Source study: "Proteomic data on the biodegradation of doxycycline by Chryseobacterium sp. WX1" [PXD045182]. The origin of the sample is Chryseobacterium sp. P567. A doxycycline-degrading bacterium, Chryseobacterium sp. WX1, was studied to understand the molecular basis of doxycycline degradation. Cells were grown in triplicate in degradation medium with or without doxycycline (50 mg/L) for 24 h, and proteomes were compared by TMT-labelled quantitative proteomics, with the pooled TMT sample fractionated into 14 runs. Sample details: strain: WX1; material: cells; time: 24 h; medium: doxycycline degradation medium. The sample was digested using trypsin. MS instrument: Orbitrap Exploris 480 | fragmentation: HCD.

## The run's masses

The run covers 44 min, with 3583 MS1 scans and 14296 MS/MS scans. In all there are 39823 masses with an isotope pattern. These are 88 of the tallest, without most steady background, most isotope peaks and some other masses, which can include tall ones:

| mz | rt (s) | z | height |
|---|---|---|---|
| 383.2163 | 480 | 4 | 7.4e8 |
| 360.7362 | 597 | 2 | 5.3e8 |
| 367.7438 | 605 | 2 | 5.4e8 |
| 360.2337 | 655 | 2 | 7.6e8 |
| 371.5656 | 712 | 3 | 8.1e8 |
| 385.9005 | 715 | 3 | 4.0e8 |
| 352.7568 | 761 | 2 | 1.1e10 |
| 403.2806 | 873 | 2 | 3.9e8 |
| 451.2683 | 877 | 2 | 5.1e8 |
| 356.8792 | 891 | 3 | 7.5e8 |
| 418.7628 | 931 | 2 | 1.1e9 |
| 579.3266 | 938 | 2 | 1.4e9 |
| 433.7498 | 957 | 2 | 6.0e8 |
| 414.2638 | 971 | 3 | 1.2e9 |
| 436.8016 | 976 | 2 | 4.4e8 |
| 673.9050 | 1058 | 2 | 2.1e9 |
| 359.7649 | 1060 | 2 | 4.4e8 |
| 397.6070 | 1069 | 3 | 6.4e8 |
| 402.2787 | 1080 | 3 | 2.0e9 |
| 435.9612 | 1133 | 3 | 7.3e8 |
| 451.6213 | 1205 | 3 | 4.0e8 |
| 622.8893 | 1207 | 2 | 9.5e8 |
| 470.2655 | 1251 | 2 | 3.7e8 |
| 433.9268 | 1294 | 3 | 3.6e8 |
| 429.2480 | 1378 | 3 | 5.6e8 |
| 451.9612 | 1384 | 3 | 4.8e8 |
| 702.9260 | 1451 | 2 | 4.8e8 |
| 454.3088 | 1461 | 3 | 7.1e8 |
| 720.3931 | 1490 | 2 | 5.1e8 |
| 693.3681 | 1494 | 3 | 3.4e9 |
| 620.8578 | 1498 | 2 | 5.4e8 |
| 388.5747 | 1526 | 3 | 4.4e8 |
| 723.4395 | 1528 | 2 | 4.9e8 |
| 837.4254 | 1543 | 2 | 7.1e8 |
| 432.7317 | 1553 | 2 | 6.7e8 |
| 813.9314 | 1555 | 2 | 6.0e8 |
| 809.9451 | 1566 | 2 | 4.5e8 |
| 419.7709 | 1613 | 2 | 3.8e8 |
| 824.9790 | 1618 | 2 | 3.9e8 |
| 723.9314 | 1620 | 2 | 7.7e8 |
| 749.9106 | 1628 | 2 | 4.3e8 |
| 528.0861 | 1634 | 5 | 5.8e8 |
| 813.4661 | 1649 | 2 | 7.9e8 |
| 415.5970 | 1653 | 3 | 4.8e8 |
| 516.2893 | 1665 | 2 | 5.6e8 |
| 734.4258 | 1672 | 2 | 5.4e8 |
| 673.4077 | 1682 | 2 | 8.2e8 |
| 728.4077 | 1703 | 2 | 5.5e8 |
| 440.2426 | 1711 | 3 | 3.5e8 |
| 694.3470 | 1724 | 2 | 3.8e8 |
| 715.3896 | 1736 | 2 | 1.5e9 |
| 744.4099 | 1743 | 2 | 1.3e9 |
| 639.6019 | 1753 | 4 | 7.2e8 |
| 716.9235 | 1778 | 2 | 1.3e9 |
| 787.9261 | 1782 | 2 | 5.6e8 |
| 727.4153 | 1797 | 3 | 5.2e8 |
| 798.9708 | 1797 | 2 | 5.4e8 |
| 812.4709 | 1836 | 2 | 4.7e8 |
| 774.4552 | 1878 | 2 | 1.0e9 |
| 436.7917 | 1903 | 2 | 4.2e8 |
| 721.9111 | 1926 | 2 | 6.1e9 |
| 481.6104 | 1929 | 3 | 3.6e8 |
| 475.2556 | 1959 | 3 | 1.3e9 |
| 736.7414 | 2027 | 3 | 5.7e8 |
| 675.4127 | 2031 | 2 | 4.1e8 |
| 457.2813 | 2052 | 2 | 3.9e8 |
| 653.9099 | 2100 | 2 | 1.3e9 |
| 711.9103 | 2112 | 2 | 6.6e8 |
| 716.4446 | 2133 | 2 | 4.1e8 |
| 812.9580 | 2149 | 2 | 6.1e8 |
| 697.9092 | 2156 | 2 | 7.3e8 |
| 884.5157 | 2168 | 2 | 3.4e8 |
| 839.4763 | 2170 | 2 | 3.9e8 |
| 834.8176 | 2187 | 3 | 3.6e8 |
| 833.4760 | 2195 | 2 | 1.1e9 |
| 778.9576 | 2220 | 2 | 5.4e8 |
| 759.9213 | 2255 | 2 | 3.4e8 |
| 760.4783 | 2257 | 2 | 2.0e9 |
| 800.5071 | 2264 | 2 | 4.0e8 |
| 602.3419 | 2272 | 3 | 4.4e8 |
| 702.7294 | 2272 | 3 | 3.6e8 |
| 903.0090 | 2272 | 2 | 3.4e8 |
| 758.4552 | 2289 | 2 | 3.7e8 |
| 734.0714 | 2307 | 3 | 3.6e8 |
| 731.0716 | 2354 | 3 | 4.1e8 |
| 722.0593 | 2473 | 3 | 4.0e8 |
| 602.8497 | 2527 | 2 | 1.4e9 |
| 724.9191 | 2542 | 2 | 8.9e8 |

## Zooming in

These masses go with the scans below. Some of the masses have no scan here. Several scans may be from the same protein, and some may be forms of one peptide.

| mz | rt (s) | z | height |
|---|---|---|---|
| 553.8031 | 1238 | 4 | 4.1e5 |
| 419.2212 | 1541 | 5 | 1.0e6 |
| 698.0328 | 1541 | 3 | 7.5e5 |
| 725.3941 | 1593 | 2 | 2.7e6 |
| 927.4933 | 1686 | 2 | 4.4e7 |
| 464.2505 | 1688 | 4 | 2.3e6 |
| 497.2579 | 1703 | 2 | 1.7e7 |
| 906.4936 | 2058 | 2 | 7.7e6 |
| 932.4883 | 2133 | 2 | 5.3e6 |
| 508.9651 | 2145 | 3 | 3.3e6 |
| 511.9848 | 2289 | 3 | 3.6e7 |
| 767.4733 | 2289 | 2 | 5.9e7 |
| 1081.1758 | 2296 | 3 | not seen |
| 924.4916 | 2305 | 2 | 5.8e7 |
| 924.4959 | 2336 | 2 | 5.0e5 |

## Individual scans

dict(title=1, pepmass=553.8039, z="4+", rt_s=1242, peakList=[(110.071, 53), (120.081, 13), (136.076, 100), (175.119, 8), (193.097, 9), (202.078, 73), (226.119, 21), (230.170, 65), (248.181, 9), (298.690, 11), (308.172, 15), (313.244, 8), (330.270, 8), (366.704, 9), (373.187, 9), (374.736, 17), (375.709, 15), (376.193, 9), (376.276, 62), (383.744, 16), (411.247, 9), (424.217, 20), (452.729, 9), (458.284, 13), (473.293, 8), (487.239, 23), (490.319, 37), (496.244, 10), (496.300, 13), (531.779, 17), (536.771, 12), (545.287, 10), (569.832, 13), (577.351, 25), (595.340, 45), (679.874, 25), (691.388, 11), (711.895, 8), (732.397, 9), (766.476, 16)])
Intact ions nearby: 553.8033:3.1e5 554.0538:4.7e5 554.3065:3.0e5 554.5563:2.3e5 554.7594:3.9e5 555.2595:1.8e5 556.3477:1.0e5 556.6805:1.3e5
Rank 1: AVHTK(+229.16)PQFYGYNSNK(+229.16)
Match confidence: very strong, 99%
Protein: Vgr family protein (EU348_04380, A0A411DJ85, Chryseobacterium indologenes)
Peak annotations: 136.076 (immonium Y); 230.170 (whole tag); 376.276 (y1); 110.071 (immonium H); 490.319 (y2); 679.874 (b10²⁺); 577.351 (y3); 226.119 (PQ internal); 374.736 (b5-H2O²⁺); 766.476 (b5); 383.744 (b5²⁺); 308.172 (b3); 120.081 (immonium F); 496.300 (b7²⁺); 569.832 (b8²⁺); 691.388 (y4); 373.187 (PQF internal); 473.293 (y2-NH3)

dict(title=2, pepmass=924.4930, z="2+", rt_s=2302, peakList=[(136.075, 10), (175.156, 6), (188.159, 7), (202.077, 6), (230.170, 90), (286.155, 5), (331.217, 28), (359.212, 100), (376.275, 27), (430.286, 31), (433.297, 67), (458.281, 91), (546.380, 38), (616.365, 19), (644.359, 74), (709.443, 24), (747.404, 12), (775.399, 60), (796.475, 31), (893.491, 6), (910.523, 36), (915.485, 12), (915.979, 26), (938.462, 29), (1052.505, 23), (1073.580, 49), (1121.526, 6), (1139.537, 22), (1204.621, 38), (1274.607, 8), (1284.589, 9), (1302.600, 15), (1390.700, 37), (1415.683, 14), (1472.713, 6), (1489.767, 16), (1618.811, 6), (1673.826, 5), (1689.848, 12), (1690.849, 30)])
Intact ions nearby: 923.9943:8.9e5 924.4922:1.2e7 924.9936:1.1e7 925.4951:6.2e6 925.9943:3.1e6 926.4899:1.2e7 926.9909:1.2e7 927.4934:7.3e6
Rank 1: (+229.16)-EVWMYNSYLGK(+229.16)
Match confidence: very strong, 99%
Protein: DNA starvation/stationary phase protection protein (EG352_17110, A0A1Z3W7A2, Chryseobacterium indologenes)
Peak annotations: 359.212 (b1); 458.281 (b2); 230.170 (whole tag); 644.359 (b3); 433.297 (y2); 775.399 (b4); 1073.580 (y7); 546.380 (y3); 1204.621 (y8); 1390.700 (y9); 910.523 (y6); 796.475 (y5); 430.286 (a2); 938.462 (b5); 331.217 (a1); 376.275 (y1); 915.979 (p-NH3²⁺); 709.443 (y4); 1052.505 (b6); 1139.537 (b7); 616.365 (a3); 1489.767 (y10); 1302.600 (b8); 1415.683 (b9); 915.485 (p-H2O²⁺); 747.404 (a4); 136.075 (immonium Y); 1284.589 (b8-H2O); 1274.607 (a8); 1121.526 (b7-H2O); 893.491 (y6-NH3); 1472.713 (b10); 286.155 (VW internal)

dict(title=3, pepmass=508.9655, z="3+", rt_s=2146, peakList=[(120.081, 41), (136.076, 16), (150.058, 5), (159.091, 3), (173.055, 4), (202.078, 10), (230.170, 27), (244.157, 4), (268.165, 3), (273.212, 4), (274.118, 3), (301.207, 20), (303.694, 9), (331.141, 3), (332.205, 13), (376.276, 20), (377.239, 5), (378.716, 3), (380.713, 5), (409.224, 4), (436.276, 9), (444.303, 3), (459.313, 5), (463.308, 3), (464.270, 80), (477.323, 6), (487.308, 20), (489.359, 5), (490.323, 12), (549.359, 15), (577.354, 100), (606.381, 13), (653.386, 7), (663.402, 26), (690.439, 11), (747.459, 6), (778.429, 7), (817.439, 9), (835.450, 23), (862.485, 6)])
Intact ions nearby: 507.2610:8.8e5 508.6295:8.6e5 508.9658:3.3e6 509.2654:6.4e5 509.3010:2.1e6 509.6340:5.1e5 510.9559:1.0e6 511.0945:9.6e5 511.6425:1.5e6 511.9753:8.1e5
Rank 1: (+229.16)-AYLIGDGFT(-18.01)K(+229.16)
Match confidence: moderate, 80%
Close rivals: anything else (very weak, 20%)
Protein: S9 family peptidase (EU348_21520, A0A411DTD5, Chryseobacterium indologenes), if the peptide is right
Peak annotations: 577.354 (b3); 464.270 (b2); 120.081 (immonium F); 230.170 (whole tag); 663.402 (y4); 835.450 (y6); 301.207 (b1); 376.276 (y1); 136.076 (immonium Y); 549.359 (a3); 332.205 (y4²⁺); 606.381 (y3); 690.439 (b4); 436.276 (a2); 303.694 (y3²⁺); 817.439 (y6-H2O); 778.429 (y5); 862.485 (b6); 747.459 (b5); 380.713 (y5-H2O²⁺); 459.313 (y2); 173.055 (GD internal); 409.224 (y6-H2O²⁺); 273.212 (a1)

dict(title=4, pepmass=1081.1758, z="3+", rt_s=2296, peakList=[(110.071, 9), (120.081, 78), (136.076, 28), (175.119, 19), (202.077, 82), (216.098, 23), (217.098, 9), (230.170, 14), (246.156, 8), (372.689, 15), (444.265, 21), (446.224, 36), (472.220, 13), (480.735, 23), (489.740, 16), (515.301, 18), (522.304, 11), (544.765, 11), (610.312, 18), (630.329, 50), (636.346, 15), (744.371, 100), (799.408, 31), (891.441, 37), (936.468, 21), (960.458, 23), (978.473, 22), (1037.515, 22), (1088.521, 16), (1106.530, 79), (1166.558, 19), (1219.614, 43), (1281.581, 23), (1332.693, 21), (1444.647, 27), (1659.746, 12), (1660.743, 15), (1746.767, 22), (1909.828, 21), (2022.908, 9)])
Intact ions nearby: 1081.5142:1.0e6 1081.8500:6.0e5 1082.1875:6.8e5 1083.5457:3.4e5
Rank 1: (+229.16)-VDAN(+0.98)NFSQIIYSSQYDETHYNYLAR
Match confidence: very strong, 98%
Protein: Vgr family protein (EU348_04380, A0A411DJ85, Chryseobacterium indologenes)
Peak annotations: 744.371 (b5); 1106.530 (b8); 120.081 (immonium F); 630.329 (b4); 1219.614 (b9); 891.441 (b6); 799.408 (y6); 136.076 (immonium Y); 1444.647 (y11); 960.458 (b7-H2O); 216.098 (SQ internal); 1281.581 (y10); 1746.767 (y14); 1037.515 (y8); 978.473 (b7); 1332.693 (b10); 936.468 (y7); 444.265 (b2); 1909.828 (y15); 1166.558 (y9); 175.119 (y1); 515.301 (b3); 1088.521 (b8-H2O); 636.346 (y5); 1660.743 (y13 isotope); 230.170 (whole tag); 1659.746 (y13); 522.304 (y4); 110.071 (immonium H); 2022.908 (y16); 246.156 (y2)

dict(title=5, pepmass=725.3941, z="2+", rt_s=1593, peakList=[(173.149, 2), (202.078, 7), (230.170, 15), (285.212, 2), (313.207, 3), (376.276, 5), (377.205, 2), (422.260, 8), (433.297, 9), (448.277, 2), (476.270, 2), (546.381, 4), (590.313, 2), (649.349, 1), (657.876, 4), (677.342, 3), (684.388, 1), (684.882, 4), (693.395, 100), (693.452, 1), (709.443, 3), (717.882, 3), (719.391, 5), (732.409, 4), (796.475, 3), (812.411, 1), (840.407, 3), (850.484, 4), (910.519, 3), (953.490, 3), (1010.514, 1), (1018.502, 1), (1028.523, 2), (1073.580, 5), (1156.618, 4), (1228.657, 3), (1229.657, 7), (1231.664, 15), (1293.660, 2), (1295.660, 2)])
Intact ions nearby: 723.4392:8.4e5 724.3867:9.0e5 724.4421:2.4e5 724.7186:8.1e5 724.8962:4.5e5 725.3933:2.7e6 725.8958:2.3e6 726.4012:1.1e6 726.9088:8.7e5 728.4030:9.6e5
Compared with scan 2, this peptide measures about 398.20 Da lighter. Shared peaks include that scan's y1, y2, y3, y4, y5, y6 and y7. Shifted by that mass: that scan's b4 to 377.205 (b1 here).
Rank 1: (+229.16)-M(+15.99)YNSYLGK(+229.16)
Match confidence: strong, 90%
Protein: DNA starvation/stationary phase protection protein (EG352_17110, A0A1Z3W7A2, Chryseobacterium indologenes)
Peak annotations: 693.395 (p-CH4SO²⁺); 230.170 (whole tag); 433.297 (y2); 376.276 (y1); 1073.580 (y7); 546.381 (y3); 796.475 (y5); 840.407 (b5-CH4SO); 709.443 (y4); 953.490 (b6-CH4SO); 910.519 (y6); 677.342 (b4-CH4SO); 590.313 (b3-CH4SO); 377.205 (b1); 476.270 (b2-CH4SO); 1010.514 (b7-CH4SO)

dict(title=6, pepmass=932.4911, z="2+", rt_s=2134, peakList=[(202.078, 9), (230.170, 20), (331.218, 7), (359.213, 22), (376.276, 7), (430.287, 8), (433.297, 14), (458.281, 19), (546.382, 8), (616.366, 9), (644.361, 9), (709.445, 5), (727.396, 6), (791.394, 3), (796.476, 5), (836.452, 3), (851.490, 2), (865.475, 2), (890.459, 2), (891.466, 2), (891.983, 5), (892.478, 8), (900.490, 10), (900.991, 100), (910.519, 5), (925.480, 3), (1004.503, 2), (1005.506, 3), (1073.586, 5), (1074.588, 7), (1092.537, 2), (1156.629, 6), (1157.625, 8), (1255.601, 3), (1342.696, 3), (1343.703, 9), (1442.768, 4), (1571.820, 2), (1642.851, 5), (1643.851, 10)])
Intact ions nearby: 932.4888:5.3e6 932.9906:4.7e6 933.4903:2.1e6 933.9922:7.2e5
Compared with scan 2, the neutral mass is about 16.00 Da heavier. Recurring here: scan 2's b3, y1, y2, y3, y4, y5, y6 and y7. Shifted by that mass: that scan's b4 to 791.394.
Rank 1: (+229.16)-EVWM(+15.99)YNSYLGK(+229.16)
Match confidence: very strong, 99%
Protein: DNA starvation/stationary phase protection protein (EG352_17110, A0A1Z3W7A2, Chryseobacterium indologenes)
Peak annotations: 359.213 (b1); 230.170 (whole tag); 458.281 (b2); 433.297 (y2); 900.490 (p-CH4SO²⁺); 616.366 (a3); 644.361 (b3); 430.287 (a2); 546.382 (y3); 376.276 (y1); 331.218 (a1); 727.396 (b4-CH4SO); 1073.586 (y7); 910.519 (y6); 796.476 (y5); 709.445 (y4); 1342.696 (y9-CH4SO); 1005.506 (b6-CH4SO isotope); 791.394 (b4); 1004.503 (b6-CH4SO); 890.459 (b5-CH4SO)

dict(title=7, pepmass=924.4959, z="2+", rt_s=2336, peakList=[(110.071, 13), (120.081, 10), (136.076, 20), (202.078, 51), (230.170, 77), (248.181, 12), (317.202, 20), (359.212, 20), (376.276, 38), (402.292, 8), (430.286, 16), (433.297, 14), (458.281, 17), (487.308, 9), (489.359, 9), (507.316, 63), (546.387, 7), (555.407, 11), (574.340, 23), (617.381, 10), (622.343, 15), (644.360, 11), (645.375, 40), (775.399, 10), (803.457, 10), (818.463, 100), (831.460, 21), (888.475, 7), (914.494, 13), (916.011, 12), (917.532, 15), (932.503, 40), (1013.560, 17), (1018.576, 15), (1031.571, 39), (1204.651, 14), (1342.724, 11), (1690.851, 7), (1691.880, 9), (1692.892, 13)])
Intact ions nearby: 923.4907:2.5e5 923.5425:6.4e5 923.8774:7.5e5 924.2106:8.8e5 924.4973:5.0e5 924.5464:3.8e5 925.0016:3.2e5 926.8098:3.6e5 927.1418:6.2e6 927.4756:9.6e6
Same precursor as scan 2. The peaks in common include scan 2's b1, b2, b3, b4, y1 and y2.
Rank 1: (+229.16)-EVWMYNSYLGK(+229.16)
Match confidence: very strong, 99%
Protein: DNA starvation/stationary phase protection protein (EG352_17110, A0A1Z3W7A2, Chryseobacterium indologenes)
Peak annotations: 230.170 (whole tag); 376.276 (y1); 359.212 (b1); 136.076 (immonium Y); 458.281 (b2); 430.286 (a2); 433.297 (y2); 644.360 (b3); 775.399 (b4)

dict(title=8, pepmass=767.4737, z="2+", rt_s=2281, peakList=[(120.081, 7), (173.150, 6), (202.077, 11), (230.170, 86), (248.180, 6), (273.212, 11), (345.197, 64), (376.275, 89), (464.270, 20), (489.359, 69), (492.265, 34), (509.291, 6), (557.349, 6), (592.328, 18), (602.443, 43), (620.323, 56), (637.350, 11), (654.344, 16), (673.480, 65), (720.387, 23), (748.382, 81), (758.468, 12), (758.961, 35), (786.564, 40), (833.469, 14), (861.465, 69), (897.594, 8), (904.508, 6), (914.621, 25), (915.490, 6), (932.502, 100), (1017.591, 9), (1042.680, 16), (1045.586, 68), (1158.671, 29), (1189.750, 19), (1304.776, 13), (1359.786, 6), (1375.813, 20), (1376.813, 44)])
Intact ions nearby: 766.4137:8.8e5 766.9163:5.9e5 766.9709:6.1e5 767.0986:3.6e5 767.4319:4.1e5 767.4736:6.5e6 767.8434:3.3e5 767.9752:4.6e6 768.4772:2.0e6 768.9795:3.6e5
Rank 1: (+229.16)-DFQQLAIIK(+229.16)
Match confidence: very strong, 99%
Protein: Pantothenate synthetase (panC, A0A4V6IBF7, Chryseobacterium indologenes)
Peak annotations: 932.502 (b6); 376.275 (y1); 230.170 (whole tag); 748.382 (b4); 861.465 (b5); 489.359 (y2); 1045.586 (b7); 673.480 (y4); 345.197 (b1); 620.323 (b3); 602.443 (y3); 786.564 (y5); 758.961 (p-NH3²⁺); 492.265 (b2); 1158.671 (b8); 914.621 (y6); 720.387 (a4); 464.270 (a2); 1189.750 (y8); 592.328 (a3); 1042.680 (y7); 833.469 (a5); 758.468 (p-H2O²⁺); 1017.591 (a7); 897.594 (y6-NH3); 120.081 (immonium F); 904.508 (a6)

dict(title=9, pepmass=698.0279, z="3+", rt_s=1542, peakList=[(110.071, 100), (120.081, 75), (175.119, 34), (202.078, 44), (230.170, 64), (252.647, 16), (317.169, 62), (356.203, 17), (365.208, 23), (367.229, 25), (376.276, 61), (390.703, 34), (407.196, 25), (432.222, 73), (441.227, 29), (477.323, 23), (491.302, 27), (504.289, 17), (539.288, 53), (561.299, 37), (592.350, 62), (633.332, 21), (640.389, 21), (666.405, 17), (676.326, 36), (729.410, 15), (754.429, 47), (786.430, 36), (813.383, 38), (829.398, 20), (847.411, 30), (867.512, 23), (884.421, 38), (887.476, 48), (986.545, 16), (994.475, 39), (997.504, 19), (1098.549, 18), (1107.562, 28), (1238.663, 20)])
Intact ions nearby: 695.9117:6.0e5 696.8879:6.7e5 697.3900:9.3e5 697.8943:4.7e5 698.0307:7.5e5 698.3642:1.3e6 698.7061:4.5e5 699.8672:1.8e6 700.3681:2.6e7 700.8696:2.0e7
Rank 1: (+229.16)-HHEFTLTLAHDTLGDR
Match confidence: very strong, 99%
Protein: Vgr family protein (EU348_04380, A0A411DJ85, Chryseobacterium indologenes)
Peak annotations: 110.071 (immonium H); 120.081 (immonium F); 432.222 (b5-H2O²⁺); 230.170 (whole tag); 317.169 (b3²⁺); 539.288 (b7-H2O²⁺); 813.383 (y7); 884.421 (y8); 561.299 (y5); 676.326 (y6); 175.119 (y1); 390.703 (b4²⁺); 441.227 (b5²⁺); 407.196 (y7²⁺); 367.229 (b1); 633.332 (b3); 997.504 (y9); 1098.549 (y10); 504.289 (b2); 252.647 (b2²⁺)

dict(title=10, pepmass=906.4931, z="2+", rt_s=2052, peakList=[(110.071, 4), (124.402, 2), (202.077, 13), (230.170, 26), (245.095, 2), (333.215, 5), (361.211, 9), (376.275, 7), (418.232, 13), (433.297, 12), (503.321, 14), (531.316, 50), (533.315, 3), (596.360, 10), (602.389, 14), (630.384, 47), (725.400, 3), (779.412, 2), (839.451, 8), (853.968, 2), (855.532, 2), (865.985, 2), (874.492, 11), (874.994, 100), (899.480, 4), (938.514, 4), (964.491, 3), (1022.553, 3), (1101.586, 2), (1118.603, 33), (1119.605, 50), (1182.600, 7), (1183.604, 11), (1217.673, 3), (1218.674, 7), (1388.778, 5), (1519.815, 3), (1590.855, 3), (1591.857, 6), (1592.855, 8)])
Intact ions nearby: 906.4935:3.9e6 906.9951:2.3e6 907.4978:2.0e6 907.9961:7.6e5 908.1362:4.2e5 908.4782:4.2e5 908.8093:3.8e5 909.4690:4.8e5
Rank 1: (+229.16)-MGLVPM(+15.99)VNEYGK(+229.16)
Match confidence: very strong, 99%
Protein: Type VI secretion system contractile sheath protein TssC (EU348_16560, A0A411DQQ7, Chryseobacterium indologenes)
Peak annotations: 531.316 (b3); 630.384 (b4); 1118.603 (y8-CH4SO); 230.170 (whole tag); 602.389 (a4); 503.321 (a3); 418.232 (b2); 433.297 (y2); 874.492 (p-CH4SO²⁺); 596.360 (y3); 361.211 (b1); 839.451 (y5); 376.275 (y1); 1182.600 (y8); 333.215 (a1); 938.514 (y6); 1217.673 (y9-CH4SO); 725.400 (y4)

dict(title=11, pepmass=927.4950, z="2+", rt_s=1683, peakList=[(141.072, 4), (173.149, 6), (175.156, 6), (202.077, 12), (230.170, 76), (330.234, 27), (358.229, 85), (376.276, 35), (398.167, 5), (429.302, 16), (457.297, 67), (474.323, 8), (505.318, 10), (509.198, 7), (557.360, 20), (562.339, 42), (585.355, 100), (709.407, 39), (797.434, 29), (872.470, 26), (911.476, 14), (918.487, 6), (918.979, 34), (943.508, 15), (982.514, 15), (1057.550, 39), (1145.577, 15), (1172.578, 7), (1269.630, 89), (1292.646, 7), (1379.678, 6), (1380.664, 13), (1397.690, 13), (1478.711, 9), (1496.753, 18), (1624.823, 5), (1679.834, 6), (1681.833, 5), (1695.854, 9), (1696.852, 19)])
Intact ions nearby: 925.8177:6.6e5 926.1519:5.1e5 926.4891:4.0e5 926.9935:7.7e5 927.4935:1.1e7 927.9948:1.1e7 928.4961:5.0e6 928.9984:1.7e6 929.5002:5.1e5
Rank 1: (+229.16)-QVQPDNAYFGEK(+229.16)
Match confidence: very strong, 99%
Protein: Pantothenate synthetase (panC, A0A4V6IBF7, Chryseobacterium indologenes)
Peak annotations: 585.355 (b3); 1269.630 (y9); 358.229 (b1); 230.170 (whole tag); 457.297 (b2); 562.339 (y3); 709.407 (y4); 1057.550 (y7); 376.276 (y1); 918.979 (p-NH3²⁺); 797.434 (b5); 330.234 (a1); 872.470 (y5); 557.360 (a3); 1496.753 (y11); 429.302 (a2); 982.514 (b7); 1145.577 (b8); 943.508 (y6); 911.476 (b6); 1397.690 (y10); 1380.664 (y10-NH3); 505.318 (y2); 1478.711 (b11); 1172.578 (y8); 1292.646 (b9); 1379.678 (y10-H2O); 918.487 (p-H2O²⁺); 398.167 (PDNA internal)

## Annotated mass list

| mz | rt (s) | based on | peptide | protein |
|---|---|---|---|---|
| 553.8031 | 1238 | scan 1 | AVHTK(+229.16)PQFYGYNSNK(+229.16) | Vgr family protein (A0A411DJ85) |
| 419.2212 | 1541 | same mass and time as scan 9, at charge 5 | (+229.16)-HHEFTLTLAHDTLGDR | Vgr family protein (A0A411DJ85) |
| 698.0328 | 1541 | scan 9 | (+229.16)-HHEFTLTLAHDTLGDR | Vgr family protein (A0A411DJ85) |
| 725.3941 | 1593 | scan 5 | (+229.16)-M(+15.99)YNSYLGK(+229.16) | DNA starvation/stationary phase protection protein (A0A1Z3W7A2) |
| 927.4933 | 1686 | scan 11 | (+229.16)-QVQPDNAYFGEK(+229.16) | panC |
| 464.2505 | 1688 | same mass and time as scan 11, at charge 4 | (+229.16)-QVQPDNAYFGEK(+229.16) | panC |
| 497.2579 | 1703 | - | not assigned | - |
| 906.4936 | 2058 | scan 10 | (+229.16)-MGLVPM(+15.99)VNEYGK(+229.16) | Type VI secretion system contractile sheath protein TssC (A0A411DQQ7) |
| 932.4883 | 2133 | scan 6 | (+229.16)-EVWM(+15.99)YNSYLGK(+229.16) | DNA starvation/stationary phase protection protein (A0A1Z3W7A2) |
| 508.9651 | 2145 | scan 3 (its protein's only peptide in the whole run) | (+229.16)-AYLIGDGFT(-18.01)K(+229.16) (uncertain) | S9 family peptidase (A0A411DTD5), if the peptide is right (rests on one peptide) |
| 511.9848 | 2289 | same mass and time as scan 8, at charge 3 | (+229.16)-DFQQLAIIK(+229.16) | panC |
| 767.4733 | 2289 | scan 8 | (+229.16)-DFQQLAIIK(+229.16) | panC |
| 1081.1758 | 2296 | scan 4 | (+229.16)-VDAN(+0.98)NFSQIIYSSQYDETHYNYLAR | Vgr family protein (A0A411DJ85) |
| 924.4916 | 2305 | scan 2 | (+229.16)-EVWMYNSYLGK(+229.16) | DNA starvation/stationary phase protection protein (A0A1Z3W7A2) |
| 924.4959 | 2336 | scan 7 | (+229.16)-EVWMYNSYLGK(+229.16) | DNA starvation/stationary phase protection protein (A0A1Z3W7A2) |

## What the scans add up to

- Scans 1, 4 and 9: 3 peptides of Vgr family protein (EU348_04380, A0A411DJ85, Chryseobacterium indologenes). These scans cover residues 60-75, 176-200 and 245-259 of its 643 residues.
- Scans 2, 5, 6 and 7: 2 peptides of DNA starvation/stationary phase protection protein (EG352_17110, A0A1Z3W7A2, Chryseobacterium indologenes). These scans cover residues 148-158 of its 158 residues.
- Scans 8 and 11: 2 peptides of Pantothenate synthetase (panC, A0A4V6IBF7, Chryseobacterium indologenes). These scans cover residues 140-160 of its 282 residues.